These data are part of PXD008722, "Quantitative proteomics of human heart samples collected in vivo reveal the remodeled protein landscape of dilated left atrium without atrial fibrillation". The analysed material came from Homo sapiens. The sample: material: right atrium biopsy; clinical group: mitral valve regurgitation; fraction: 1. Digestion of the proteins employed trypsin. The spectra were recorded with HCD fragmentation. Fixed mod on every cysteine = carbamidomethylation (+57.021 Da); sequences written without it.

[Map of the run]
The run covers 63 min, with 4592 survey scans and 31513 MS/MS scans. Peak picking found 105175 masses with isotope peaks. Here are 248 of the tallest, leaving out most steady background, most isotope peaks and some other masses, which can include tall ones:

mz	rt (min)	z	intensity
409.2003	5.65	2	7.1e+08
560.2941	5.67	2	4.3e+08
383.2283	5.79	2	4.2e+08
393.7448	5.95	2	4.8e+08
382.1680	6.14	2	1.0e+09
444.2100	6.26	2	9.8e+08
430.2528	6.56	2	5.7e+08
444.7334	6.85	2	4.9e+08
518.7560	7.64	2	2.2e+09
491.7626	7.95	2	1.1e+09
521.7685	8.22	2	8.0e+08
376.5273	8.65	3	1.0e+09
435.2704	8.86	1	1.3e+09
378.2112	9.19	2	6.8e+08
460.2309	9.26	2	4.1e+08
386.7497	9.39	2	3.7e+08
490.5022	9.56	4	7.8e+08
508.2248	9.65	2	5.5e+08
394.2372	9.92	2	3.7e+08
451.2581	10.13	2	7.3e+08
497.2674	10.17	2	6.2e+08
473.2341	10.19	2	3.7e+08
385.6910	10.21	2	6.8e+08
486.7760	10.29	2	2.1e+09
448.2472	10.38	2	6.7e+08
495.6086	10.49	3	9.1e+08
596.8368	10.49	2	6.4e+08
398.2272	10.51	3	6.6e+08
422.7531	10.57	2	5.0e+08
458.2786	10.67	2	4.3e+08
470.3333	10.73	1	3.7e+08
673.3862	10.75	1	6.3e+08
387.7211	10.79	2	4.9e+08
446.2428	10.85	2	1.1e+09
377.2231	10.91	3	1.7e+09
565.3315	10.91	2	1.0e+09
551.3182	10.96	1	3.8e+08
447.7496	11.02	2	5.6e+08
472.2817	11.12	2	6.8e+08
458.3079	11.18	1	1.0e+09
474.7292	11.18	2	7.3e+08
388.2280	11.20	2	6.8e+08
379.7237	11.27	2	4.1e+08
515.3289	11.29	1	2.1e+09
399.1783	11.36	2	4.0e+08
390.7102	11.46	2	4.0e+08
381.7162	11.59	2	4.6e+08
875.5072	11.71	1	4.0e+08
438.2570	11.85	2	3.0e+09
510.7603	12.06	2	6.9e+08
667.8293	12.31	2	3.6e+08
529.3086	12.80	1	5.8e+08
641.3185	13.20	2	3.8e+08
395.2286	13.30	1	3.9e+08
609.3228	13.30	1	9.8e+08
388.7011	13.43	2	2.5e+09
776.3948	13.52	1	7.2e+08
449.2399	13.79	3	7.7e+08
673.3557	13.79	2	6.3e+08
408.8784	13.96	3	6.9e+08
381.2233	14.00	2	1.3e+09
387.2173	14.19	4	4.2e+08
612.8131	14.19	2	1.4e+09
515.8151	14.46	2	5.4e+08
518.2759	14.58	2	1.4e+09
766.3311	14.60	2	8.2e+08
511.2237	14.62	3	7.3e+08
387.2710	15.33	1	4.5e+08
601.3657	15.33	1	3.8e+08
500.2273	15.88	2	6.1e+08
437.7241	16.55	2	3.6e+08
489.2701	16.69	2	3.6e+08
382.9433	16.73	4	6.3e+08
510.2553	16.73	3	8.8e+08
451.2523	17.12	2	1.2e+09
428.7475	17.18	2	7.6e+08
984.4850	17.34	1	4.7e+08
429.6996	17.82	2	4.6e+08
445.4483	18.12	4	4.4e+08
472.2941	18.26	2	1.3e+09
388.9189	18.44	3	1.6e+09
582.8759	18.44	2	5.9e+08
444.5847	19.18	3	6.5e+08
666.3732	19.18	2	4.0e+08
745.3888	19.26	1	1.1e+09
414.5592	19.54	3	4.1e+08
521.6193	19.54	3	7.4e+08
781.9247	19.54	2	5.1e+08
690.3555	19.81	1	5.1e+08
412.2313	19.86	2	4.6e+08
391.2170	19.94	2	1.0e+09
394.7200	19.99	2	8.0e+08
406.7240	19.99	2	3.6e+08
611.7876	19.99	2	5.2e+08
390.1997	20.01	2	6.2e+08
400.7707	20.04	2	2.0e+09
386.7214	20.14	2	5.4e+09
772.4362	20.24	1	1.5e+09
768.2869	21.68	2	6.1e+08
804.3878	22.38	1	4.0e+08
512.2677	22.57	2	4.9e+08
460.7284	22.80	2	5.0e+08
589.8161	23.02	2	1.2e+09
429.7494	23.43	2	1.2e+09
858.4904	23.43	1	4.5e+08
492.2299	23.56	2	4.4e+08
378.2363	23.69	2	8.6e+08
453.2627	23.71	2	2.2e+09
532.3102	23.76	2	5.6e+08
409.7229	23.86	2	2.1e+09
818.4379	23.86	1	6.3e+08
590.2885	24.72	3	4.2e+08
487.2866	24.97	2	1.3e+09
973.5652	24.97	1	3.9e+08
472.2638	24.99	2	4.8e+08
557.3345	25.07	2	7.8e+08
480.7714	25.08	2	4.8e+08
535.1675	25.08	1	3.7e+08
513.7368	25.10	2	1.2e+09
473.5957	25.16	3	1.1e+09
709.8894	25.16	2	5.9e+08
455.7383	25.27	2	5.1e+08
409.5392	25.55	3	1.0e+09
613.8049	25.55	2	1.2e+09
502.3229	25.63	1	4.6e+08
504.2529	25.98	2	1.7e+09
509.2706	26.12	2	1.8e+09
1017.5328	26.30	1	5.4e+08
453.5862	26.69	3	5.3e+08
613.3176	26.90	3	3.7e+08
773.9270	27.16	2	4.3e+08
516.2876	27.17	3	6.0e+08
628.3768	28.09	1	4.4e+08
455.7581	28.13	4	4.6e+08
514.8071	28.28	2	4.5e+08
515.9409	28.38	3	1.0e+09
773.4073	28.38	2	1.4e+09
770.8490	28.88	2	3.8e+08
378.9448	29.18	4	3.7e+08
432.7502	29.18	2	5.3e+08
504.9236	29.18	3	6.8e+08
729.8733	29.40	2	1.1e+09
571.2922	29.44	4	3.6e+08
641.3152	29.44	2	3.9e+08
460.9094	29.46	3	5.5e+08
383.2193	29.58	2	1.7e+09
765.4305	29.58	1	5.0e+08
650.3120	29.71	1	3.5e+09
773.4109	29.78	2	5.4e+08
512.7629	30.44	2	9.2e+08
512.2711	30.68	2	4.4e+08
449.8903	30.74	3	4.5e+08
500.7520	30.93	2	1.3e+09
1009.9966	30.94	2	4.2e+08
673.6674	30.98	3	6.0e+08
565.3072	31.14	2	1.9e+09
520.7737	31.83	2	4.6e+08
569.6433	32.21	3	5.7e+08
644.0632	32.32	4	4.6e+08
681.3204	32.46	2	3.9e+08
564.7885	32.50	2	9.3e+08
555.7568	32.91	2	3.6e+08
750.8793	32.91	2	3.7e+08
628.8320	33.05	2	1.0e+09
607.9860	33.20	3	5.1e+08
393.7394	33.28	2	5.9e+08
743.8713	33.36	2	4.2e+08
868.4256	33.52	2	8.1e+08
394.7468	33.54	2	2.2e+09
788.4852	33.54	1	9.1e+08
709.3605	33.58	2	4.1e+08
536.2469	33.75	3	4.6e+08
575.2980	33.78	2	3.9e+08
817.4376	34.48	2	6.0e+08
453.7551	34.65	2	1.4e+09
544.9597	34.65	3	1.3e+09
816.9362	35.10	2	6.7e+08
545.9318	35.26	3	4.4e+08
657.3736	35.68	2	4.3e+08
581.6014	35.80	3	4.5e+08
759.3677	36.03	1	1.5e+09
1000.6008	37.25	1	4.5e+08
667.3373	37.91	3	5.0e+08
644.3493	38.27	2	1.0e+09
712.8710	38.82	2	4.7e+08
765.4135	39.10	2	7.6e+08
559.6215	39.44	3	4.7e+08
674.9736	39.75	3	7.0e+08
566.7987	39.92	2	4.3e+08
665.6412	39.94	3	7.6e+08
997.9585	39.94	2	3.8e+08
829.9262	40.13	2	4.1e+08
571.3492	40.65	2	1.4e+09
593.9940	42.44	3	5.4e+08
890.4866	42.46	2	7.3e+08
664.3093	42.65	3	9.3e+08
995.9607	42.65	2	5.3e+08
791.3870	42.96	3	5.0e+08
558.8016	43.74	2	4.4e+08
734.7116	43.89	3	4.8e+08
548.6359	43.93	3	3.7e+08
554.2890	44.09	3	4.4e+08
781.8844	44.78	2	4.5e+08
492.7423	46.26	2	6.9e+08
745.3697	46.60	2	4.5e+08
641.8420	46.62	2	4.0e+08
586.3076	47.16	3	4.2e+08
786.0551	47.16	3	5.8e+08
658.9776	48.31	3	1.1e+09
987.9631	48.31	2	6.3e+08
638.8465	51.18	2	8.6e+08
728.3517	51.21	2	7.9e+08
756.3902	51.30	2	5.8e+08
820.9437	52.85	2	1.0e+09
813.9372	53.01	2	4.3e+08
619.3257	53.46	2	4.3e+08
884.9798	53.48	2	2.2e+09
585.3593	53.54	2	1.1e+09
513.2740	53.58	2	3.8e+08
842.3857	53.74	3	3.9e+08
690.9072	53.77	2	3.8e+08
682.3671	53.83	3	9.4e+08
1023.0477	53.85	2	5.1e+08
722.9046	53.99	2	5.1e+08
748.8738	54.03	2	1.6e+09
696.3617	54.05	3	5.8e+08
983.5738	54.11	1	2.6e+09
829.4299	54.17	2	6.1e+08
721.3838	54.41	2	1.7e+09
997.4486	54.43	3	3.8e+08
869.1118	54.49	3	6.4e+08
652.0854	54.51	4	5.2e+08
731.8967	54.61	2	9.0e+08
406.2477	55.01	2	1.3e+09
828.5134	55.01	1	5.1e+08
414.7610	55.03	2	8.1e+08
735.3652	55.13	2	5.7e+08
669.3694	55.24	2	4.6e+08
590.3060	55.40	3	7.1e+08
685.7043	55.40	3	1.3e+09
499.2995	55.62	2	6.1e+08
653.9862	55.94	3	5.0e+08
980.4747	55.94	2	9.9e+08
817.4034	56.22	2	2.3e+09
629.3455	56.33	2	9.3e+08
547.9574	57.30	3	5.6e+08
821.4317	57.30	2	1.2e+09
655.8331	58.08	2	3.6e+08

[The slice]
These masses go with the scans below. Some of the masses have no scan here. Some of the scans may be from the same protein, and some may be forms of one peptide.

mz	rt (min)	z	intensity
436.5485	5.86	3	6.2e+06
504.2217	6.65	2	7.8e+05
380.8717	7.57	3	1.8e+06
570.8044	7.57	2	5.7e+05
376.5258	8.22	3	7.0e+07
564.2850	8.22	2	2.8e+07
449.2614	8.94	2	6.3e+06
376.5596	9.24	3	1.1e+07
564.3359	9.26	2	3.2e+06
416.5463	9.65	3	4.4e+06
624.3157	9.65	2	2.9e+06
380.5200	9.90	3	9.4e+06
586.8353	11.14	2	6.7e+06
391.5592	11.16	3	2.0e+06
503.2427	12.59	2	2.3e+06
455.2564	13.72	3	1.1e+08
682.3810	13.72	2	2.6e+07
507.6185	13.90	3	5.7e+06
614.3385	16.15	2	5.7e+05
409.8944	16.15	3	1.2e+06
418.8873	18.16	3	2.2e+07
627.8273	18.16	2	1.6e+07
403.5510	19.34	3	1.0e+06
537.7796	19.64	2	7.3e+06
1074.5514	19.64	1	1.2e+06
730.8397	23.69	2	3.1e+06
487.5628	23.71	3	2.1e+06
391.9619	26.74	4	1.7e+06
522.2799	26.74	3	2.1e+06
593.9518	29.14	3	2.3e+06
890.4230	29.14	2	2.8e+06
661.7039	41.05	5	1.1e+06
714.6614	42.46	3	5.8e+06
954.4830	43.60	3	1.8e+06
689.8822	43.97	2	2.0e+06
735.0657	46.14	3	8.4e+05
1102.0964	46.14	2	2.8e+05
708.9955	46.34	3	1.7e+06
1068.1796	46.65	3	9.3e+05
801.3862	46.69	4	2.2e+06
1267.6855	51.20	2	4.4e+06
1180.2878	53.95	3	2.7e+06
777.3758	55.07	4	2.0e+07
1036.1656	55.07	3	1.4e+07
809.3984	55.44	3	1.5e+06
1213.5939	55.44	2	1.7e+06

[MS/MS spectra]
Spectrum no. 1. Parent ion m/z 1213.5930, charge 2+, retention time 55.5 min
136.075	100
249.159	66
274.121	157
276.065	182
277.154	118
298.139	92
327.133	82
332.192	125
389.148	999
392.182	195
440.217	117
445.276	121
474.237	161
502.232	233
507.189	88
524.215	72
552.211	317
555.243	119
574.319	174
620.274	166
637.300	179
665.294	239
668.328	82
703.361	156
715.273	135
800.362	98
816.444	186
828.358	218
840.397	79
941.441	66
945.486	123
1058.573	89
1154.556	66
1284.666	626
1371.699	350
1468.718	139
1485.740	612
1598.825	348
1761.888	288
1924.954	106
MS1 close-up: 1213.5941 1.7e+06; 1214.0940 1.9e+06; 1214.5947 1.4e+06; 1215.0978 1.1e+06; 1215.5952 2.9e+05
Top candidate: LCDLYYINSPELELEELNAK (confidence 0.99)
Source protein: [Pyruvate dehydrogenase (acetyl-transferring)] kinase isozyme 1, mitochondrial (PDK1, Q15118)
Matched peaks: imm Y (136.075), int. LY-CO (249.159), b2 (274.121), int. CD (276.065), int. LY (277.154), int. YY (327.133), y3 (332.192), b3 (389.148), int. DLY (392.182), int. LYY (440.217), y4 (445.276), a4 (474.237), b4 (502.232), int. CDLY (552.211), int. DLYY (555.243), y5 (574.319), a5 (637.300), b5 (665.294), y6 (703.361), a6 (800.362), y7 (816.444), b6 (828.358), b7 (941.441), y8 (945.486), y9 (1058.573), y11 (1284.666), y12 (1371.699), y13-NH3 (1468.718), y13 (1485.740), y14 (1598.825), y15 (1761.888), y16 (1924.954)

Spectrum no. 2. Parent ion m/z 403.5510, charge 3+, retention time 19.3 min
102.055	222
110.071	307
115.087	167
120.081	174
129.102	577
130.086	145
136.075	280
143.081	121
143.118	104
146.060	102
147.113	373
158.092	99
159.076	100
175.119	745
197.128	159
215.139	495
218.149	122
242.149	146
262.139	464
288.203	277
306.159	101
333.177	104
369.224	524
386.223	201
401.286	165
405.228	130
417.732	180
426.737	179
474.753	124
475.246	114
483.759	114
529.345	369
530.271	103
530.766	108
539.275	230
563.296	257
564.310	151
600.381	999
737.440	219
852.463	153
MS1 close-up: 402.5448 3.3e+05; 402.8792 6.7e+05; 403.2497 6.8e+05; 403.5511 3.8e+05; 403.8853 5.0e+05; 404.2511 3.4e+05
Top candidate: LENN[Deamidated]HAQLLR (confidence 0.95)
Source protein: Caveolae-associated protein 2 (CAVIN2, O95810)
Matched peaks: imm E (102.055), imm H (110.071), y1-NH3 (158.092), y1 (175.119), a2 (215.139), int. QL (242.149), y2 (288.203), y6^2 (369.224), y3 (401.286), y7^2 (426.737), y8-NH3^2 (475.246), y8^2 (483.759), y4 (529.345), y9-H2O^2 (539.275), y5 (600.381), y6 (737.440), y7 (852.463)

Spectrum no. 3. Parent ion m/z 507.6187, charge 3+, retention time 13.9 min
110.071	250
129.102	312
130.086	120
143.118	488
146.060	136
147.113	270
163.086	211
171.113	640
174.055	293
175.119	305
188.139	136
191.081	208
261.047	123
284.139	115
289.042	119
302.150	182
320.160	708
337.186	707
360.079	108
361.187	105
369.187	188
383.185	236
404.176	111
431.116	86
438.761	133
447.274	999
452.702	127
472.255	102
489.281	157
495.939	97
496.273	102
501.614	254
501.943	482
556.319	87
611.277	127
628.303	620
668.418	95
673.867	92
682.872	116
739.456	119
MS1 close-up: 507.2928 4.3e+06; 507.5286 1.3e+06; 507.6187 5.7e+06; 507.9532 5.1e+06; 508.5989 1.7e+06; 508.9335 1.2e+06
Top candidate: RLENN[Deamidated]HAQLLRR (confidence 0.55) or RLEN[Deamidated]NHAQLLRR (confidence 0.15)
The doubt is over which residue is modified.
Source protein: Caveolae-associated protein 2 (CAVIN2, O95810), if the peptide is right
Matched peaks (best match): imm H (110.071), y1 (175.119), b6^2 (383.185), y7-NH3^2 (438.761), y7^2 (447.274), y8-NH3^2 (496.273), prec-H2O^3 (501.614), prec-NH3^3 (501.943), b5-NH3 (611.277), b5 (628.303), y5-NH3 (668.418), b11^2 (673.867), y11^2 (682.872), y6-NH3 (739.456)

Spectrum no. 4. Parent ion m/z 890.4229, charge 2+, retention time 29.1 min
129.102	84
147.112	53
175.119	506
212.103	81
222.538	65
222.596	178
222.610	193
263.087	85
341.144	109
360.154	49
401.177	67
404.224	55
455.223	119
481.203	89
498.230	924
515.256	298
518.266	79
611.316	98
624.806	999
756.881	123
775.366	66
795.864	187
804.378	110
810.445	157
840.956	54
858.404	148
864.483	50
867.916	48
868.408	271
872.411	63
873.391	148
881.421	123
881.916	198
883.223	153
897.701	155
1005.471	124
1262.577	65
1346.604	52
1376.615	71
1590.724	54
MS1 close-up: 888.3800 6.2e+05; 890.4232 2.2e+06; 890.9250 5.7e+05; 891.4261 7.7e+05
Top candidate: TAPFDSRFPNQ[Deamidated]NQTR (confidence 0.85) or TAPFDSRFPN[Deamidated]QNQTR (confidence 0.10)
The doubt is over which residue is modified.
Source protein: Cytochrome c oxidase subunit 6B1 (COX6B1, P14854)
Matched peaks (best match): y1 (175.119), int. PN (212.103), int. PNQ[Deamidated] (341.144), int. PFD (360.154), y3 (404.224), y4 (518.266), y10^2 (624.806), b7 (775.366), y13-NH3^2 (795.864), y13^2 (804.378), y7 (858.404), prec-H2O^2 (881.421), prec-NH3^2 (881.916), y8 (1005.471), b11 (1262.577), y11-NH3 (1346.604), b12 (1376.615), y13-NH3 (1590.724)

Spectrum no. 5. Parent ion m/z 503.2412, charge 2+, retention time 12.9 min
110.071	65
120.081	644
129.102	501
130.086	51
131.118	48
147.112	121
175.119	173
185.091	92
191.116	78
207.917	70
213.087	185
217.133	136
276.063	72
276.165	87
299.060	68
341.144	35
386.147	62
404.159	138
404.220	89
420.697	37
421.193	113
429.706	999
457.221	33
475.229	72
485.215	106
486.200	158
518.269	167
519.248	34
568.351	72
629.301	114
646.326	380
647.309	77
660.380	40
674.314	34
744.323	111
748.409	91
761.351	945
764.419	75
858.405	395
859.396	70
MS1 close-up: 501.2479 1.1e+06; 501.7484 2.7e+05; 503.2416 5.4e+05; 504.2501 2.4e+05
Against scan 4, the neutral mass is about 774.36 Da lighter. Shared peaks include that scan's y1, y3, y4 and y7.
Top candidate: FPN[Deamidated]QNQTR (confidence 0.85) or FPNQ[Deamidated]NQTR (confidence 0.10)
The doubt is over which residue is modified.
Source protein: Cytochrome c oxidase subunit 6B1 (COX6B1, P14854)
Matched peaks (best match): imm F (120.081), y1 (175.119), int. PN[Deamidated]-CO (185.091), int. PN[Deamidated] (213.087), a2 (217.133), y2 (276.165), int. PN[Deamidated]Q (341.144), y3 (404.220), y7-H2O^2 (420.697), y7-NH3^2 (421.193), y7^2 (429.706), y4 (518.269), y5-NH3 (629.301), y5 (646.326), y6-NH3 (744.323), y6 (761.351), y7 (858.405)

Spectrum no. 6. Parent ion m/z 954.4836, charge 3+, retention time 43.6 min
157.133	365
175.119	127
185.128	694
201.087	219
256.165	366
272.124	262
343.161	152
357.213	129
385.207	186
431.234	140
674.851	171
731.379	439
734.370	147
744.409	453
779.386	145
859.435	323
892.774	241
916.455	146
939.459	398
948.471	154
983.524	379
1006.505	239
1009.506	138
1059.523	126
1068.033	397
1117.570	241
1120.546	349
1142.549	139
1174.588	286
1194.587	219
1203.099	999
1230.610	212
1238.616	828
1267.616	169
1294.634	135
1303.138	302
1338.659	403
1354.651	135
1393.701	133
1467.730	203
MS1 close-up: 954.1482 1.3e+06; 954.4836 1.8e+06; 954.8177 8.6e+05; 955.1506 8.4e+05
Top candidate: LAAEAGNVTRPPTDLSFNFDANKQQR isolated at M+1 (confidence 0.99)
Source protein: Dystrobrevin beta (DTNB, O60941)
Matched peaks: a2 (157.133), y1 (175.119), b2 (185.128), int. AE (201.087), b3 (256.165), int. AAE (272.124), int. AAEA (343.161), a4 (357.213), b4 (385.207), y3 (431.234), y12^2 (734.370), y6 (744.409), y7 (859.435), y24^3 (892.774), y25^3 (916.455), y16^2 (939.459), prec-NH3^3 (948.471), b10 (983.524), y8 (1006.505), y18-NH3^2 (1059.523), y18^2 (1068.033), y19^2 (1117.570), y9 (1120.546), b22-H2O^2 (1142.549), y20^2 (1174.588), y21-NH3^2 (1194.587), y21^2 (1203.099), y22^2 (1238.616), y10 (1267.616), y23-NH3^2 (1294.634), y23^2 (1303.138), y24^2 (1338.659), y11 (1354.651), b14 (1393.701), y12 (1467.730)

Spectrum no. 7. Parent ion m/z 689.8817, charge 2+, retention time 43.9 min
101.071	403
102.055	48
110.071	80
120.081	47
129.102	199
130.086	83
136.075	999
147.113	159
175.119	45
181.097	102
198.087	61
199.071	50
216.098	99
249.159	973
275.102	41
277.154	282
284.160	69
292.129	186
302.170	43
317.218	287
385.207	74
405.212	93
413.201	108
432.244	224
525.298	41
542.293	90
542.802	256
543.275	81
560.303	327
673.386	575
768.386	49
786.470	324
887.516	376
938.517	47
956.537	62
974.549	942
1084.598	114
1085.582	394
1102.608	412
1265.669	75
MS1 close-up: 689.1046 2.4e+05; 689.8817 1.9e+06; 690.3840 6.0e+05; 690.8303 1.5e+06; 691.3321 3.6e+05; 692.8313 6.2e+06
Top candidate: LYQSTLLQDGLK (confidence 0.99)
Source protein: Kelch-like protein 41 (KLHL41, O60662)
Matched peaks: imm Q (101.071), y1-H2O (129.102), y1-NH3 (130.086), imm Y (136.075), y1 (147.113), int. QS-H2O (198.087), int. QS (216.098), a2 (249.159), b2 (277.154), int. STL-H2O (284.160), int. YQ (292.129), int. STL (302.170), y3 (317.218), b3 (405.212), y4 (432.244), y5-H2O (542.293), y10-H2O^2 (542.802), y5-NH3 (543.275), y5 (560.303), y6 (673.386), y7 (786.470), y8 (887.516), y9-H2O (956.537), y9 (974.549), y10-H2O (1084.598), y10-NH3 (1085.582), y10 (1102.608), y11 (1265.669)

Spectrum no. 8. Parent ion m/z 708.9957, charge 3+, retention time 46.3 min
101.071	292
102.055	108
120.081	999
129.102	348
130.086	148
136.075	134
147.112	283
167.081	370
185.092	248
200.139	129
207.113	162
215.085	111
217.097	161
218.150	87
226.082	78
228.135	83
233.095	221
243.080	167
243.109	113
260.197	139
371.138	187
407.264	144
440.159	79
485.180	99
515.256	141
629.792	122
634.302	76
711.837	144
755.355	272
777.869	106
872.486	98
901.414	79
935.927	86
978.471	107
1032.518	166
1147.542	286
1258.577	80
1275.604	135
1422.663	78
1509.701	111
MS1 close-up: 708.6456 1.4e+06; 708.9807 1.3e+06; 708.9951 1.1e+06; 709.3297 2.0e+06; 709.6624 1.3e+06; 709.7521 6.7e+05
Top candidate: EMQNLSFQDCYSSKFLK (confidence 0.99)
Source protein: Enoyl-CoA hydratase, mitochondrial (ECHS1, P30084)
Matched peaks: imm Q (101.071), a1 (102.055), imm F (120.081), y1-H2O (129.102), y1-NH3 (130.086), imm Y (136.075), y1 (147.112), int. NL-CO (200.139), int. NL (228.135), a2 (233.095), b2-H2O (243.080), int. QN (243.109), y2 (260.197), b3-H2O (371.138), y3 (407.264), b4-H2O (485.180), y10-NH3^2 (629.792), y11^2 (711.837), y12^2 (755.355), y7 (872.486), y8 (1032.518), y9 (1147.542), y10-NH3 (1258.577), y10 (1275.604), y11 (1422.663), y12 (1509.701)

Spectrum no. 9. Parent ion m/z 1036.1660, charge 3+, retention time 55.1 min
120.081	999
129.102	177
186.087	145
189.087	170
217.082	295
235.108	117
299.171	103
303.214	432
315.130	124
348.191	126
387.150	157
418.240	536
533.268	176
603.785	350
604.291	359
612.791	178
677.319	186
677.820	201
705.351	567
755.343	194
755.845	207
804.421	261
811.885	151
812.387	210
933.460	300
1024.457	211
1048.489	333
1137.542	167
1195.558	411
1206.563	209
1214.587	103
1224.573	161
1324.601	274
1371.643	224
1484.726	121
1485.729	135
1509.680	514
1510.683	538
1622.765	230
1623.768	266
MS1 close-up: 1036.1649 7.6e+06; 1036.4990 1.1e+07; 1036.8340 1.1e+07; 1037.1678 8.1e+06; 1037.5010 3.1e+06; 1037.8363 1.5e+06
Top candidate: SESTFKNTEISFILGQEFDEVTADDRK (confidence 0.99)
Source protein: Fatty acid-binding protein, adipocyte (FABP4, P15090)
Matched peaks: imm F (120.081), y1-H2O (129.102), int. GQ (186.087), a2 (189.087), b2 (217.082), int. SF (235.108), int. LGQ (299.171), y2 (303.214), int. GQE (315.130), int. ISF (348.191), b4-H2O (387.150), y3 (418.240), y4 (533.268), b11-H2O^2 (603.785), b11-H2O^2 M+1 (604.291), b11^2 (612.791), b12-H2O^2 (677.319), b12-H2O^2 M+1 (677.820), y6 (705.351), y13^2 (755.343), y13^2 M+1 (755.845), y7 (804.421), y14^2 (811.885), y14^2 M+1 (812.387), y8 (933.460), b9 (1024.457), y9 (1048.489), b10 (1137.542), y10 (1195.558), b11-H2O (1206.563), b11 (1224.573), y11 (1324.601), b12 (1371.643), b13 (1484.726), b13 M+1 (1485.729), y13 (1509.680), y13 M+1 (1510.683), y14 (1622.765), y14 M+1 (1623.768)

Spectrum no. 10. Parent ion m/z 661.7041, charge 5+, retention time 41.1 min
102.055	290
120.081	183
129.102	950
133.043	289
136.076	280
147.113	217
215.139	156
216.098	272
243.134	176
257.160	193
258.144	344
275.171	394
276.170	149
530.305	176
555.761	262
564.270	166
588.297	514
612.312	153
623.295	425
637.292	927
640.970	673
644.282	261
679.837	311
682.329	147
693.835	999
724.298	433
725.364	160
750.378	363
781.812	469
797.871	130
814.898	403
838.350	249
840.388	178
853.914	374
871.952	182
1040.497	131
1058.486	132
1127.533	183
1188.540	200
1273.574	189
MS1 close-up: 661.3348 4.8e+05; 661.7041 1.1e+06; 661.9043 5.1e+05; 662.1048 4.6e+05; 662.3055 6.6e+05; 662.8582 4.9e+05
Top candidate: SQKTDLHNEGYILELDCCSSLDHPTDQK isolated at M+1 (confidence 0.99)
Source protein: Raftlin (RFTN1, Q14699)
Matched peaks: imm E (102.055), y1-H2O (129.102), imm C(cam) (133.043), imm Y (136.076), y1 (147.113), int. LE-CO (215.139), b2 (216.098), int. LE (243.134), y2-H2O (257.160), y2-NH3 (258.144), y2 (275.171), b10^2 (555.761), y10^2 (564.270), y5 (588.297), b11^2 (637.292), y11^2 (644.282), b12^2 (693.835), y12^2 (724.298), b13^2 (750.378), y13^2 (781.812), b14^2 (814.898), y14^2 (838.350), y7 (840.388), y9 (1040.497), y10 (1127.533), b11 (1273.574)

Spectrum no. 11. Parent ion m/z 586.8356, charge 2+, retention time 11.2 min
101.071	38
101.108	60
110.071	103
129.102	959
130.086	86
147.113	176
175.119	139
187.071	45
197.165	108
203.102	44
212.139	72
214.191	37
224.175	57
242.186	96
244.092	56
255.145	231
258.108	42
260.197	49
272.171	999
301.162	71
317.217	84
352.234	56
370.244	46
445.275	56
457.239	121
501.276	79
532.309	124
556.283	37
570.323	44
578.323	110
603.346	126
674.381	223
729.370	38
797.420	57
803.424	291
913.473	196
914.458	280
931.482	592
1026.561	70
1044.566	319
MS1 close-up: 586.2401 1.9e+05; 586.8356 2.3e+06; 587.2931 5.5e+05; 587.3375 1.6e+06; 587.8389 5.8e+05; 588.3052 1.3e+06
Top candidate: KIQEAASQGLK (confidence 0.99)
Source protein: Raftlin (RFTN1, Q14699)
Matched peaks: imm Q (101.071), a1 (101.108), y1-H2O (129.102), y1-NH3 (130.086), y1 (147.113), a2 (214.191), b2-H2O (224.175), b2 (242.186), int. QE (258.108), y2 (260.197), y3 (317.217), b3-H2O (352.234), b3 (370.244), y4 (445.275), b9^2 (457.239), y5 (532.309), b5 (570.323), prec-NH3^2 (578.323), y6 (603.346), y7 (674.381), y8 (803.424), b9 (913.473), y9-NH3 (914.458), y9 (931.482), b10 (1026.561), y10 (1044.566)

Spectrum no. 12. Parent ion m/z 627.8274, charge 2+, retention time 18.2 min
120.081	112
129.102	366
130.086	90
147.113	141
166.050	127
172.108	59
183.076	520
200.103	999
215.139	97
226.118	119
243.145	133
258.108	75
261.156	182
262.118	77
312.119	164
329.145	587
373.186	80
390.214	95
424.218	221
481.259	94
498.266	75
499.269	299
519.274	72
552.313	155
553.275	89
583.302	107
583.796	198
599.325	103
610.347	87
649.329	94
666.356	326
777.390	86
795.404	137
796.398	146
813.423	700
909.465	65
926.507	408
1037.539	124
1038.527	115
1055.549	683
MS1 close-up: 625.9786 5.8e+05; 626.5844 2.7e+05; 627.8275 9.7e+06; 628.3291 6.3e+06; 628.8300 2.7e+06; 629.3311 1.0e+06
Top candidate: AQEIFNKYNK (confidence 0.99)
Source protein: Voltage-dependent calcium channel subunit alpha-2/delta-1 (CACNA2D1, P54289)
Matched peaks: imm F (120.081), y1-H2O (129.102), y1-NH3 (130.086), y1 (147.113), a2 (172.108), b2-NH3 (183.076), b2 (200.103), y2-H2O (243.145), int. QE (258.108), y2 (261.156), int. FN (262.118), b3-NH3 (312.119), b3 (329.145), int. FNK (390.214), y3 (424.218), y8-H2O^2 (519.274), y4 (552.313), int. FNKY (553.275), y9-H2O^2 (583.302), y9-NH3^2 (583.796), y5-NH3 (649.329), y5 (666.356), y6-NH3 (796.398), y6 (813.423), y7 (926.507), y8-H2O (1037.539), y8-NH3 (1038.527), y8 (1055.549)

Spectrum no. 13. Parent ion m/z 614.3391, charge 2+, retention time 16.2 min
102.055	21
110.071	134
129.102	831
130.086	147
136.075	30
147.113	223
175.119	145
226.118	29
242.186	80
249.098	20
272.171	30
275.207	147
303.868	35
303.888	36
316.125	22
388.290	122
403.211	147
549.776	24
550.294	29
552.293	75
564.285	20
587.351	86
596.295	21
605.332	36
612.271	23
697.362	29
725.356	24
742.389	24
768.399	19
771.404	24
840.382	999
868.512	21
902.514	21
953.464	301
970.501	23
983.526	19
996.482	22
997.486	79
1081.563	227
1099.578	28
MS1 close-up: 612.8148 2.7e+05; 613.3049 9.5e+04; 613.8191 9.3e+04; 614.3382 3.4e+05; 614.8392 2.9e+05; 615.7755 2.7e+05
Top candidate: [Gln->pyro-Glu]-QRTENIDIKK (confidence 0.95)
Source protein: Geranylgeranyl pyrophosphate synthase (GGPS1, O95749)
Matched peaks: imm E (102.055), y1-H2O (129.102), y1-NH3 (130.086), y1 (147.113), int. IK (242.186), y2 (275.207), y3 (388.290), prec-H2O^2 (605.332), b5 (612.271), a6 (697.362), b6 (725.356), b7 (840.382), b8 (953.464), b9 (1081.563)

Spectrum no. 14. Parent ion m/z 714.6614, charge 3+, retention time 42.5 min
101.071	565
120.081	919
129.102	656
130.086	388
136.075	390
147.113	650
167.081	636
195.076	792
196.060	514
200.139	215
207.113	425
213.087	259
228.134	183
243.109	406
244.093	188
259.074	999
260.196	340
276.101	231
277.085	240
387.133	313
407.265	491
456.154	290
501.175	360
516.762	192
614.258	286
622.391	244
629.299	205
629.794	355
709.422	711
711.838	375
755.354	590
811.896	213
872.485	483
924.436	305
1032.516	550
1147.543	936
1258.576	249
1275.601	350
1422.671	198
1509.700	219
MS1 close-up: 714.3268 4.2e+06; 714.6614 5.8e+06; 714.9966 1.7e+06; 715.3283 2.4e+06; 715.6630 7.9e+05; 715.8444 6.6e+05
Top candidate: EM[Oxidation]QNLSFQDCYSSKFLK isolated at M+1 (confidence 0.99)
Source protein: Enoyl-CoA hydratase, mitochondrial (ECHS1, P30084)
Matched peaks: imm Q (101.071), imm F (120.081), y1-H2O (129.102), y1-NH3 (130.086), imm Y (136.075), y1 (147.113), int. NL-CO (200.139), b2-CH4SO (213.087), int. NL (228.134), int. QN (243.109), int. QD (244.093), b2-H2O (259.074), y2 (260.196), int. M[Oxidation]Q (276.101), b2 (277.085), b3-H2O (387.133), y3 (407.265), b4-H2O (501.175), y8^2 (516.762), b5-H2O (614.258), y5 (622.391), y10-H2O^2 (629.299), y10-NH3^2 (629.794), y6 (709.422), y11^2 (711.838), y12^2 (755.354), y13^2 (811.896), y7 (872.485), y15-NH3^2 (924.436), y8 (1032.516), y9 (1147.543), y10-NH3 (1258.576), y10 (1275.601), y11 (1422.671), y12 (1509.700)

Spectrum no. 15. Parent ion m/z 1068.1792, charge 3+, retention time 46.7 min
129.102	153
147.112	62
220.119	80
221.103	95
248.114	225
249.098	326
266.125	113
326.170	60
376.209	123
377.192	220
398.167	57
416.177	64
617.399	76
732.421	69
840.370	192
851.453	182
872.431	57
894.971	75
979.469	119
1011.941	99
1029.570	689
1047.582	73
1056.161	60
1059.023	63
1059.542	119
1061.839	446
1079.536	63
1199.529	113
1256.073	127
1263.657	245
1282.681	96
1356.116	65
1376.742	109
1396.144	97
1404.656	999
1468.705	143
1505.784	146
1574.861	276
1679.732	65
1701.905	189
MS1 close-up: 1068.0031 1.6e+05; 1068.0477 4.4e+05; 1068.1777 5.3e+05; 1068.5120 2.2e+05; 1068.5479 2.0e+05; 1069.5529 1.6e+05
Top candidate: QHKPSIIFIDEVDSLCGSRNENESEAAR isolated at M+1 (confidence 0.90)
Source protein: Vacuolar protein sorting-associated protein 4A (VPS4A, Q9UN37)
Matched peaks: b2-H2O (248.114), b2-NH3 (249.098), b2 (266.125), b3-H2O (376.209), b3-NH3 (377.192), y15^2 (840.370), y26^3 (979.469), y18^2 (1011.941), prec-H2O^3 (1061.839), y21^2 (1199.529), y22^2 (1256.073), y25-NH3^2 (1396.144), y25^2 (1404.656), y26^2 (1468.705), y15 (1679.732)

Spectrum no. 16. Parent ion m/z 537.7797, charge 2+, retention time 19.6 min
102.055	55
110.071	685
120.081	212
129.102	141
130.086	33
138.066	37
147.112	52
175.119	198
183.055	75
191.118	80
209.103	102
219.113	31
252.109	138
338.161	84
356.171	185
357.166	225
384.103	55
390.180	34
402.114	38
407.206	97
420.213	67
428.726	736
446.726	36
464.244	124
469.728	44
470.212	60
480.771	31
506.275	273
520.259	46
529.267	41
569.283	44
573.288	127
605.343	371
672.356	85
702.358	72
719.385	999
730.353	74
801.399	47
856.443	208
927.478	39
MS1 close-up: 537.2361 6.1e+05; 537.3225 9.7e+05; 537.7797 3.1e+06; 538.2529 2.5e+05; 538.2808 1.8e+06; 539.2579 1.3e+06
Top candidate: FAHNVVTMR (confidence 0.99)
Source protein: Inter-alpha-trypsin inhibitor heavy chain H3 (ITIH3, Q06033)
Matched peaks: imm H (110.071), imm F (120.081), y1 (175.119), a2 (191.118), int. AH (209.103), b2 (219.113), int. HN (252.109), b3-H2O (338.161), b3 (356.171), y3-NH3 (390.180), y3 (407.206), y7-NH3^2 (420.213), y7^2 (428.726), y8^2 (464.244), b4 (470.212), y4 (506.275), prec-NH3^2 (529.267), b5 (569.283), y5 (605.343), y6-NH3 (702.358), y6 (719.385), y7 (856.443), y8 (927.478)

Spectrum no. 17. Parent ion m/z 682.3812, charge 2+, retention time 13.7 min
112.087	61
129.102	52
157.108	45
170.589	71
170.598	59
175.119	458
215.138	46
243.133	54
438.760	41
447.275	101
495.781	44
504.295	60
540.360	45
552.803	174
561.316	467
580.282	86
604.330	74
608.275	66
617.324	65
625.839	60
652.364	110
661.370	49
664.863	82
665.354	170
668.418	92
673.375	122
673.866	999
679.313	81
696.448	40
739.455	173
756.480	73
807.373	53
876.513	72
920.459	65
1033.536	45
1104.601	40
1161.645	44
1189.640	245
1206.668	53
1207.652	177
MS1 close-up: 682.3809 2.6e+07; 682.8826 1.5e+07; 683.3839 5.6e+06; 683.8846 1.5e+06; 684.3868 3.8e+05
Compared with scan 2, the neutral mass is about 155.12 Da heavier. Recurring here: scan 2's y1. Moved by the same mass, divided by the ion's charge: scan 2's y7^2 to 504.295 (y8^2 here), y8^2 to 561.316 (y9^2 here).
Top candidate: LENNHAQLLRR (confidence 0.99)
Source protein: Caveolae-associated protein 2 (CAVIN2, O95810)
Matched peaks: imm R-NH3 (112.087), y1-H2O (157.108), y1 (175.119), a2 (215.138), b2 (243.133), y7-NH3^2 (438.760), y7^2 (447.275), y8-NH3^2 (495.781), y8^2 (504.295), y4-NH3 (540.360), y9-NH3^2 (552.803), y9^2 (561.316), a5 (580.282), b5 (608.275), y10-NH3^2 (617.324), y10^2 (625.839), y5-NH3 (668.418), prec-H2O^2 (673.375), prec-NH3^2 (673.866), b6 (679.313), y6-NH3 (739.455), y6 (756.480), b7 (807.373), y7-NH3 (876.513), b8 (920.459), b9 (1033.536), y9-NH3 (1104.601), a10 (1161.645), b10 (1189.640)

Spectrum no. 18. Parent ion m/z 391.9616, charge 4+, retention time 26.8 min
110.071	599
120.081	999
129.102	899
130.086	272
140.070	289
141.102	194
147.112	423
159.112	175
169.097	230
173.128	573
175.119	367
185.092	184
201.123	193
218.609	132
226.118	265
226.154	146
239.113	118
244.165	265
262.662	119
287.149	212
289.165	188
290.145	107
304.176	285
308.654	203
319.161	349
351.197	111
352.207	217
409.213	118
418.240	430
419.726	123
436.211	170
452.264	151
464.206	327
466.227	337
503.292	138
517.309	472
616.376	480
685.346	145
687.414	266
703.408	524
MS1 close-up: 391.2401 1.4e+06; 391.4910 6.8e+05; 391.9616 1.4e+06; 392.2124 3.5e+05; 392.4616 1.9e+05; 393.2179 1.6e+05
Top candidate: FRCPTSLSVVKDR (confidence 0.99)
Source protein: Caveolae-associated protein 4 (CAVIN4, Q5BKX8)
Matched peaks: imm F (120.081), int. SL-CO (173.128), y1 (175.119), int. SL (201.123), b2-NH3 (287.149), y2 (290.145), b2 (304.176), y6^2 (352.207), y3 (418.240), a3 (436.211), y8^2 (452.264), b3 (464.206), b8-H2O^2 (466.227), y4 (517.309), y5 (616.376), y6 (703.408)

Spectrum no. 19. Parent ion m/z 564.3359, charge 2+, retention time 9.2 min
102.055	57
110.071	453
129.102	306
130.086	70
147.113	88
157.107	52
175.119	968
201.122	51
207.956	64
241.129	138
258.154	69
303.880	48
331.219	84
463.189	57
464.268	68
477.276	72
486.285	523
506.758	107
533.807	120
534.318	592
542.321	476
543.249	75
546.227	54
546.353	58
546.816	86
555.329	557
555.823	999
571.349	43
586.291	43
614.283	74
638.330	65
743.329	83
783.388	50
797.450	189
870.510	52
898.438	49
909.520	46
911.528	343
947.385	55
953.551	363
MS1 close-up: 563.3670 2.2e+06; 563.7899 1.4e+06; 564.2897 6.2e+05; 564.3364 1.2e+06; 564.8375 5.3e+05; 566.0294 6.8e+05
Top candidate: TRIVTPERR (confidence 0.90)
Source protein: Caveolae-associated protein 4 (CAVIN4, Q5BKX8)
Matched peaks: imm E (102.055), y1-H2O (157.107), y1 (175.119), int. VT (201.122), b2-NH3 (241.129), b2 (258.154), y2 (331.219), b8^2 (477.276), prec-H2O^2 (555.329), prec-NH3^2 (555.823), b5 (571.349), b7 (797.450), y7 (870.510), b8 (953.551)

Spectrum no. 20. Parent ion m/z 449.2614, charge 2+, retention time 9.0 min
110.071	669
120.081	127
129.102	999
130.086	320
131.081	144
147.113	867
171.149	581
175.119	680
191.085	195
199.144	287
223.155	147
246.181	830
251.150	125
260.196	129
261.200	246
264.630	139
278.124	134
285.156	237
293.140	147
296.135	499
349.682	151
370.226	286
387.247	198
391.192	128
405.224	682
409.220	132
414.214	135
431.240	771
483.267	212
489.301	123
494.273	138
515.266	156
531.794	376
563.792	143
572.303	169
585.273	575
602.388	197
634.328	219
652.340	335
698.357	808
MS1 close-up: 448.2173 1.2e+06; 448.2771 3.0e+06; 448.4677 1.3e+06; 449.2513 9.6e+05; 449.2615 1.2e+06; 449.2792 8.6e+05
Top candidate: SAHIKDVK (confidence 0.99)
Source protein: Caveolae-associated protein 4 (CAVIN4, Q5BKX8)
Matched peaks: imm H (110.071), y1-H2O (129.102), y1-NH3 (130.086), a2 (131.081), y1 (147.113), y2 (246.181), b3-H2O (278.124), b3 (296.135), y6^2 (370.226), b4 (409.220), y4 (489.301), int. HIKD (494.273), y5 (602.388), b6-H2O (634.328), b6 (652.340)

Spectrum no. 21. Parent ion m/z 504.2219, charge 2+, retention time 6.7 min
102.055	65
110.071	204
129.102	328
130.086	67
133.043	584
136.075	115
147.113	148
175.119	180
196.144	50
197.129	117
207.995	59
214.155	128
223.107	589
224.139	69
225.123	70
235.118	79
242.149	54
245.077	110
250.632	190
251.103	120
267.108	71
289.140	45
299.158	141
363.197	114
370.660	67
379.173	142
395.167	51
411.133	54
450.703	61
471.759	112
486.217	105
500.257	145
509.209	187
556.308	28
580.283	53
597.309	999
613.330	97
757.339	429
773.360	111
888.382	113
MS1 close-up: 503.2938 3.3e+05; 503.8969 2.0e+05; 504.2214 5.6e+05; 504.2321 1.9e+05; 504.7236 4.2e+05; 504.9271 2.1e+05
Top candidate: SYCPHSTR (confidence 0.98)
Source protein: Thioredoxin reductase 3 (TXNRD3, Q86VQ6)
Matched peaks: imm H (110.071), imm C(cam) (133.043), imm Y (136.075), y1 (175.119), a2 (223.107), int. PH (235.118), y4^2 (250.632), b2 (251.103), y5^2 (299.158), y3 (363.197), y6-NH3^2 (370.660), y6^2 (379.173), b3 (411.133), y4 (500.257), y5-NH3 (580.283), y5 (597.309), y6 (757.339)

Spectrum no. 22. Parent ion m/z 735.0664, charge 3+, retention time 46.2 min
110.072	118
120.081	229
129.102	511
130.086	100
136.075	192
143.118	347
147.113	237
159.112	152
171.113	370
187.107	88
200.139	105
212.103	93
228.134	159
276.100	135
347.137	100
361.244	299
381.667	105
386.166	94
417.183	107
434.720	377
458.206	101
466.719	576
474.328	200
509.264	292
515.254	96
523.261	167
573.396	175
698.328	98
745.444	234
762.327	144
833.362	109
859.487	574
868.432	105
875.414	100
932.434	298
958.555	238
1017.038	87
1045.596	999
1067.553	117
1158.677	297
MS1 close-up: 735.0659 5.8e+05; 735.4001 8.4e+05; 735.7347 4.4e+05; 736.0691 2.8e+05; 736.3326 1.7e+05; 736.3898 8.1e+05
Top candidate: VAGM[Oxidation]AKPNM[Oxidation]IISVNGDVITIK (confidence 0.99)
Source protein: Fatty acid-binding protein, adipocyte (FABP4, P15090)
Matched peaks: y1-H2O (129.102), y1-NH3 (130.086), a2 (143.118), y1 (147.113), int. SV-CO (159.112), b2 (171.113), int. SV (187.107), a3 (200.139), int. PN (212.103), b3 (228.134), int. AGM[Oxidation] (276.100), int. AGM[Oxidation]A (347.137), y3 (361.244), int. VNGD (386.166), b9-NH3^2 (458.206), b9^2 (466.719), y4 (474.328), b10^2 (523.261), y5 (573.396), y7 (745.444), y8 (859.487), b9-CH4SO (868.432), b9 (932.434), y9 (958.555), y19^2 (1017.038), y10 (1045.596), y11 (1158.677)

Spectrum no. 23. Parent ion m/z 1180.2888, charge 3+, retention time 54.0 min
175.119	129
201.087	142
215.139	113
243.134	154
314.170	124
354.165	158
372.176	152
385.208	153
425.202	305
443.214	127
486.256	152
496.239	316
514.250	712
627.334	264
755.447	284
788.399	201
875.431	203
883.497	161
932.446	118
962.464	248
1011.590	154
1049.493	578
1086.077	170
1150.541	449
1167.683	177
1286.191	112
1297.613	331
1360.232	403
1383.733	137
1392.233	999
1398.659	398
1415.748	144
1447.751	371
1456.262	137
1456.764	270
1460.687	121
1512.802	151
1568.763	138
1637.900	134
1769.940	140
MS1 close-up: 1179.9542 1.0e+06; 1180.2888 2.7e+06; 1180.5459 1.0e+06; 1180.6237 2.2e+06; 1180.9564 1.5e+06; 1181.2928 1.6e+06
Top candidate: none found

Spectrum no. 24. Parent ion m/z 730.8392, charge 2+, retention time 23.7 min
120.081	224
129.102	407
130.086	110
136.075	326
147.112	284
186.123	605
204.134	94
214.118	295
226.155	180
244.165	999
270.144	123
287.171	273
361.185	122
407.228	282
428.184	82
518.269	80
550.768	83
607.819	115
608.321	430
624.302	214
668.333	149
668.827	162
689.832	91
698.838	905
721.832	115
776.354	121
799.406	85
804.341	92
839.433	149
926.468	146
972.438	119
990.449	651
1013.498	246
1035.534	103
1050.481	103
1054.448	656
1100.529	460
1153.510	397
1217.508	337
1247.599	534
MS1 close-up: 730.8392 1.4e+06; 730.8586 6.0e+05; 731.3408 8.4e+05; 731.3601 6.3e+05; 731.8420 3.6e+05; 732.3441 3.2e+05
Top candidate: ERM[Oxidation]TELYDYPK (confidence 0.90)
Source protein: Prolyl endopeptidase (PREP, P48147)
Matched peaks: y1-H2O (129.102), y1-NH3 (130.086), imm Y (136.075), y1 (147.112), y2-H2O (226.155), y2 (244.165), y3 (407.228), prec-CH4SO^2 (698.838), prec-H2O^2 (721.832), b6 (776.354), b8-CH4SO (990.449), b8 (1054.448), b9-CH4SO (1153.510), b9 (1217.508)

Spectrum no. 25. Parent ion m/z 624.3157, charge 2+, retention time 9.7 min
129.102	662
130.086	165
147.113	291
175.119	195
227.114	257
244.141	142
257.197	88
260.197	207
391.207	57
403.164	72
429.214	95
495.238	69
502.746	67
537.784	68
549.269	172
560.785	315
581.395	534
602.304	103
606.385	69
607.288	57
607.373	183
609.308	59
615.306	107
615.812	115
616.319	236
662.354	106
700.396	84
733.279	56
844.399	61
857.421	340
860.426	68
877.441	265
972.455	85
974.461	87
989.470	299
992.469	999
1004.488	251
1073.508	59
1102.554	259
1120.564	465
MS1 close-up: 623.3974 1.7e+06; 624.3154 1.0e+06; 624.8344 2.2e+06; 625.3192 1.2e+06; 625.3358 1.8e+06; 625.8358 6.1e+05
Top candidate: SRFPNQNQTR (confidence 0.99)
Source protein: Cytochrome c oxidase subunit 6B1 (COX6B1, P14854)
Matched peaks: y1 (175.119), b2-NH3 (227.114), b2 (244.141), b3 (391.207), y7^2 (429.214), y8^2 (502.746), b5 (602.304), prec-H2O^2 (615.306), prec-H2O^2 M+1 (615.812), b7 (844.399), y7 (857.421), b8 (972.455), y8 (1004.488), b9 (1073.508)

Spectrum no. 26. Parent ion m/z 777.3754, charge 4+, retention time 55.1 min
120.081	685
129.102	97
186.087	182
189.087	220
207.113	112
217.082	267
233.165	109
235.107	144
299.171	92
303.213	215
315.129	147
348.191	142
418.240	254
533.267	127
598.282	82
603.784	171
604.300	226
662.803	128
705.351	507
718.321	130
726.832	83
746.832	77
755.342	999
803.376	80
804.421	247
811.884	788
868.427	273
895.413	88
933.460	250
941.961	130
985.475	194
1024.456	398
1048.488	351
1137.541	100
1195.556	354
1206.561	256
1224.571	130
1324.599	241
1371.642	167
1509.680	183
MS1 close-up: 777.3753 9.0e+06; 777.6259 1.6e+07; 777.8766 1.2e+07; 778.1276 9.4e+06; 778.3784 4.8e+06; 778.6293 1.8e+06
The same neutral mass as scan 9, at another charge and at about the same time. The peaks in common include scan 9's y7, y8, y9, y10, y11, y13, y13^2 and y14^2.
Top candidate: SESTFKNTEISFILGQEFDEVTADDRK (confidence 0.99)
Source protein: Fatty acid-binding protein, adipocyte (FABP4, P15090)
Matched peaks: imm F (120.081), y1-H2O (129.102), int. GQ (186.087), a2 (189.087), int. SF-CO (207.113), b2 (217.082), int. SF (235.107), int. LGQ (299.171), y2 (303.213), int. GQE (315.129), int. ISF (348.191), y3 (418.240), y4 (533.267), y10^2 (598.282), b11-H2O^2 (603.784), y5 (604.300), y11^2 (662.803), y6 (705.351), y12-NH3^2 (718.321), y12^2 (726.832), y13-NH3^2 (746.832), y13^2 (755.342), y14-NH3^2 (803.376), y7 (804.421), y14^2 (811.884), y15^2 (868.427), b8 (895.413), y8 (933.460), y16^2 (941.961), y17^2 (985.475), b9 (1024.456), y9 (1048.488), b10 (1137.541), y10 (1195.556), b11-H2O (1206.561), b11 (1224.571), y11 (1324.599), b12 (1371.642), y13 (1509.680)

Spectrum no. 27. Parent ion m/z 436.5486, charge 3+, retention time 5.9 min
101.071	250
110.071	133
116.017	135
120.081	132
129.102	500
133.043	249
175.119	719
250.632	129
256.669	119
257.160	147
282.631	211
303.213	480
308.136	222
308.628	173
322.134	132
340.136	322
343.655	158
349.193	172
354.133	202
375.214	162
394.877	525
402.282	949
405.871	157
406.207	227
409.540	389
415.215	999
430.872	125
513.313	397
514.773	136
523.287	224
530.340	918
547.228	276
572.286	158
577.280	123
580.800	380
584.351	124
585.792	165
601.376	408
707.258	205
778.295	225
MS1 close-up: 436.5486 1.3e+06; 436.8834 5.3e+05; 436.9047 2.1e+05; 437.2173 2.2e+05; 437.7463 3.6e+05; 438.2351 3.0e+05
Top candidate: M[Oxidation]DRQCAQVKR (confidence 0.99)
Source protein: Caveolae-associated protein 2 (CAVIN2, O95810)
Matched peaks: imm Q (101.071), imm C(cam) (133.043), y1 (175.119), y4-NH3^2 (257.160), y2 (303.213), y8^3 (349.193), b5^2 (354.133), y3 (402.282), prec-CH4SO^3 (415.215), prec-NH3^3 (430.872), y4-NH3 (513.313), y8-NH3^2 (514.773), y8^2 (523.287), y4 (530.340), b4 (547.228), y9-NH3^2 (572.286), y9^2 (580.800), y5-NH3 (584.351), y5 (601.376), b5 (707.258), b6 (778.295)

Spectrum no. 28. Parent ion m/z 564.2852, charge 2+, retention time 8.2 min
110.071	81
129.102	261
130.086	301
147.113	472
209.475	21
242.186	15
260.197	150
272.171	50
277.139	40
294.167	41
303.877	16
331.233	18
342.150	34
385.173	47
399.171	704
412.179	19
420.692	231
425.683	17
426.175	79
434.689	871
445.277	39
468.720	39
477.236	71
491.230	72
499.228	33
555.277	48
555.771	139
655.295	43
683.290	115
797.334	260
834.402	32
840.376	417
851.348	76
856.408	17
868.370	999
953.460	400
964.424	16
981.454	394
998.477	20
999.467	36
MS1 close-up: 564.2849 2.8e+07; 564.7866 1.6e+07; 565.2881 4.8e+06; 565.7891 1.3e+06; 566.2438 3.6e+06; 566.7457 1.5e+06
Top candidate: HREMENAIK (confidence 0.99)
Source protein: Caveolae-associated protein 4 (CAVIN4, Q5BKX8)
Matched peaks: imm H (110.071), y1-H2O (129.102), y1-NH3 (130.086), y1 (147.113), y2-H2O (242.186), y2 (260.197), b2-NH3 (277.139), b2 (294.167), y3 (331.233), b5^2 (342.150), b6^2 (399.171), b7-H2O^2 (425.683), b7-NH3^2 (426.175), b7^2 (434.689), y4 (445.277), b8^2 (491.230), prec-H2O^2 (555.277), prec-NH3^2 (555.771), a5 (655.295), b5 (683.290), b6 (797.334), y7 (834.402), a7 (840.376), b7-NH3 (851.348), b7 (868.370), a8 (953.460), b8-NH3 (964.424), b8 (981.454)

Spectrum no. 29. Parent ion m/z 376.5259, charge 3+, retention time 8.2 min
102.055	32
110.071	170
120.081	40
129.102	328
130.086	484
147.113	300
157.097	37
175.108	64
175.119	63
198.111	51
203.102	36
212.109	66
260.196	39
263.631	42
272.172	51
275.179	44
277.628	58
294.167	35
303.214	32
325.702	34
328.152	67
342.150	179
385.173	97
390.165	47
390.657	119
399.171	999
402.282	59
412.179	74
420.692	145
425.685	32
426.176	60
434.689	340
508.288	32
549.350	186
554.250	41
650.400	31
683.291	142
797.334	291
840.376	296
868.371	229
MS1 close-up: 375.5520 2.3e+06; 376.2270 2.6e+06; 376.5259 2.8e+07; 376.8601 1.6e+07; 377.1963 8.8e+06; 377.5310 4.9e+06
Same neutral mass as scan 28, in a different charge state and at about the same time. Recurring here: that scan's b5, b5^2, b6, b6^2, b7, b7^2, y1 and y2.
Top candidate: HREMENAIK (confidence 0.99)
Source protein: Caveolae-associated protein 4 (CAVIN4, Q5BKX8)
Matched peaks: imm E (102.055), imm H (110.071), y1-H2O (129.102), y1-NH3 (130.086), y1 (147.113), b3-H2O^2 (203.102), b3^2 (212.109), y2 (260.196), b4^2 (277.628), b2 (294.167), b5^2 (342.150), b6-H2O^2 (390.165), b6-NH3^2 (390.657), b6^2 (399.171), b7-H2O^2 (425.685), b7-NH3^2 (426.176), b7^2 (434.689), b4 (554.250), b5 (683.291), b6 (797.334), a7 (840.376), b7 (868.371)

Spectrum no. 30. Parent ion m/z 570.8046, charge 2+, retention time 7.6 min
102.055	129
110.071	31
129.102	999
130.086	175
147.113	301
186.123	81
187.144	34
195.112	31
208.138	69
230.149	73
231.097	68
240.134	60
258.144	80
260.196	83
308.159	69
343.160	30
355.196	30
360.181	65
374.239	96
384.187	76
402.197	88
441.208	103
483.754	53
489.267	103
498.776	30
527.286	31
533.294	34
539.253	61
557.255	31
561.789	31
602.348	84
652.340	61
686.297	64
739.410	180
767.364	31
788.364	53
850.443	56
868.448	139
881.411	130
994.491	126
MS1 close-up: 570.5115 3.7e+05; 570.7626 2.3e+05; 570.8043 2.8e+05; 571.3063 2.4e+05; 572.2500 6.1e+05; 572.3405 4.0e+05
Top candidate: SGKEHIDNIK (confidence 0.99)
Source protein: Caveolae-associated protein 4 (CAVIN4, Q5BKX8)
Matched peaks: imm E (102.055), imm H (110.071), y1-H2O (129.102), y1-NH3 (130.086), y1 (147.113), int. GK (186.123), int. KE-CO (230.149), int. KE-H2O (240.134), int. KE (258.144), y2 (260.196), int. IDN (343.160), y3 (374.239), b7^2 (384.187), b4 (402.197), b8^2 (441.208), y4 (489.267), y8^2 (498.776), y9^2 (527.286), b5 (539.253), y5 (602.348), b6 (652.340), y6 (739.410), b7 (767.364), y7-H2O (850.443), y7 (868.448), b8 (881.411), b9 (994.491)

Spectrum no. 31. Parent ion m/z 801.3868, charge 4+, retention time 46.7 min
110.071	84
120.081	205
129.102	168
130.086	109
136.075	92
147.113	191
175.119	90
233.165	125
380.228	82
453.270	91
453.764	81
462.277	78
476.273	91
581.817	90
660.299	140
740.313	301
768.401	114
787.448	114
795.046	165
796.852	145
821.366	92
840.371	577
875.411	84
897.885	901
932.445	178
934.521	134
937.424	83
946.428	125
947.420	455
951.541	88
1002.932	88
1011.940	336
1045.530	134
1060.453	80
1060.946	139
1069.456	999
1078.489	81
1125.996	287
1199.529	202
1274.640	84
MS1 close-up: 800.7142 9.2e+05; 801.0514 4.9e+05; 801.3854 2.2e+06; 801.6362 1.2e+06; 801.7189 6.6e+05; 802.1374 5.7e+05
Top candidate: QHKPSIIFIDEVDSLCGSRNENESEAAR isolated at M+1 (confidence 0.90)
Source protein: Vacuolar protein sorting-associated protein 4A (VPS4A, Q9UN37)
Matched peaks: imm H (110.071), imm F (120.081), y1 (175.119), b8^2 (476.273), b10-NH3^2 (581.817), y12^2 (660.299), y13^2 (740.313), b7-NH3 (787.448), y14^2 (796.852), y15^2 (840.371), y23^3 (875.411), y16^2 (897.885), b8-NH3 (934.521), y17^2 (947.420), b8 (951.541), y18-H2O^2 (1002.932), y18^2 (1011.940), y19-H2O^2 (1060.453), y19-NH3^2 (1060.946), y19^2 (1069.456), y20^2 (1125.996), y21^2 (1199.529)

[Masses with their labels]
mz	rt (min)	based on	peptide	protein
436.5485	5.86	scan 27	M[Oxidation]DRQCAQVKR	CAVIN2
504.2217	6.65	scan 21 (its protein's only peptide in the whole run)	SYCPHSTR	TXNRD3 (rests on one peptide)
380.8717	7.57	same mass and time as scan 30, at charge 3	SGKEHIDNIK	CAVIN4
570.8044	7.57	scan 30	SGKEHIDNIK	CAVIN4
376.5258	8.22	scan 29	HREMENAIK	CAVIN4
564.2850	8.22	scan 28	HREMENAIK	CAVIN4
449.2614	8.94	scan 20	SAHIKDVK	CAVIN4
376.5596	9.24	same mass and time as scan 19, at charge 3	TRIVTPERR	CAVIN4
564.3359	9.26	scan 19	TRIVTPERR	CAVIN4
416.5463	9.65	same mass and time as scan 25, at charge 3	SRFPNQNQTR	COX6B1
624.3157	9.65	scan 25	SRFPNQNQTR	COX6B1
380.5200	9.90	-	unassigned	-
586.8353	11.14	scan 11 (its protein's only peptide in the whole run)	KIQEAASQGLK	RFTN1 (rests on one peptide)
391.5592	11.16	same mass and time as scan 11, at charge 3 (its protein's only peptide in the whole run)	KIQEAASQGLK	RFTN1 (rests on one peptide)
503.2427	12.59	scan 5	FPN[Deamidated]QNQTR (site uncertain)	COX6B1
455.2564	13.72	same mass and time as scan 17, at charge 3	LENNHAQLLRR	CAVIN2
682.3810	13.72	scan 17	LENNHAQLLRR	CAVIN2
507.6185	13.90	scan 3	RLENN[Deamidated]HAQLLRR (uncertain)	CAVIN2, if the peptide is right
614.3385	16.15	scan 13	[Gln->pyro-Glu]-QRTENIDIKK	GGPS1
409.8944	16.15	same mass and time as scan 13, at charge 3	[Gln->pyro-Glu]-QRTENIDIKK	GGPS1
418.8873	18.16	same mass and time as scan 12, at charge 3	AQEIFNKYNK	CACNA2D1
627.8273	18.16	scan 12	AQEIFNKYNK	CACNA2D1
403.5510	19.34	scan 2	LENN[Deamidated]HAQLLR	CAVIN2
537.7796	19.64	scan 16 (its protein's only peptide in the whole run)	FAHNVVTMR	ITIH3 (rests on one peptide)
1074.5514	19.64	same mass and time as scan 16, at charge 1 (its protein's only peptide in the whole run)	FAHNVVTMR	ITIH3 (rests on one peptide)
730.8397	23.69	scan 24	ERM[Oxidation]TELYDYPK	PREP
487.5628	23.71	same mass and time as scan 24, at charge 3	ERM[Oxidation]TELYDYPK	PREP
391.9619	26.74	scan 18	FRCPTSLSVVKDR	CAVIN4
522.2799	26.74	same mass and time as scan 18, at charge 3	FRCPTSLSVVKDR	CAVIN4
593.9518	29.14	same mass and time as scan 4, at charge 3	TAPFDSRFPNQ[Deamidated]NQTR (site uncertain)	COX6B1
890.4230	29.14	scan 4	TAPFDSRFPNQ[Deamidated]NQTR (site uncertain)	COX6B1
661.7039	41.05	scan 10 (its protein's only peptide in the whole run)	SQKTDLHNEGYILELDCCSSLDHPTDQK isolated at M+1	RFTN1 (rests on one peptide)
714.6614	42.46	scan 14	EM[Oxidation]QNLSFQDCYSSKFLK isolated at M+1	ECHS1
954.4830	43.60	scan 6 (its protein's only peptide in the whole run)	LAAEAGNVTRPPTDLSFNFDANKQQR isolated at M+1	DTNB (rests on one peptide)
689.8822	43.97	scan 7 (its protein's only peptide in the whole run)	LYQSTLLQDGLK	KLHL41 (rests on one peptide)
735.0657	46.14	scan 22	VAGM[Oxidation]AKPNM[Oxidation]IISVNGDVITIK	FABP4
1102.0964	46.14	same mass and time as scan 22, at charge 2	VAGM[Oxidation]AKPNM[Oxidation]IISVNGDVITIK	FABP4
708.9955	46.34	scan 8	EMQNLSFQDCYSSKFLK	ECHS1
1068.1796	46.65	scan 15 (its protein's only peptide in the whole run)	QHKPSIIFIDEVDSLCGSRNENESEAAR isolated at M+1	VPS4A (rests on one peptide)
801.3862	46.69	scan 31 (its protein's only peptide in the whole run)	QHKPSIIFIDEVDSLCGSRNENESEAAR isolated at M+1	VPS4A (rests on one peptide)
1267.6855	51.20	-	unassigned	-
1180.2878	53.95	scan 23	unassigned	-
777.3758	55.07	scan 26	SESTFKNTEISFILGQEFDEVTADDRK	FABP4
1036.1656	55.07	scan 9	SESTFKNTEISFILGQEFDEVTADDRK	FABP4
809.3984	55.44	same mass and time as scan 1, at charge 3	LCDLYYINSPELELEELNAK	PDK1
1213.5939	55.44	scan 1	LCDLYYINSPELELEELNAK	PDK1

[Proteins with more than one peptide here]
- Scans 2, 17 and 27: 3 peptides of Caveolae-associated protein 2 (CAVIN2, O95810). These scans cover residues 132-152 of its 425 residues. Scan 3 may belong here too.
- Scans 4, 5 and 25: 3 peptides of Cytochrome c oxidase subunit 6B1 (COX6B1, P14854). These scans cover residues 14-28 of its 86 residues.
- Scans 9, 22 and 26: 2 peptides of Fatty acid-binding protein, adipocyte (FABP4, P15090). These scans cover residues 33-80 of its 132 residues.
- Scans 10 and 11: 2 peptides of Raftlin (RFTN1, Q14699). These scans cover residues 112-139 and 147-157 of its 578 residues.
- Scans 18, 19, 20, 28, 29 and 30: 5 peptides of Caveolae-associated protein 4 (CAVIN4, Q5BKX8). These scans cover residues 58-66, 97-104, 139-151, 190-199 and 223-231 of its 364 residues.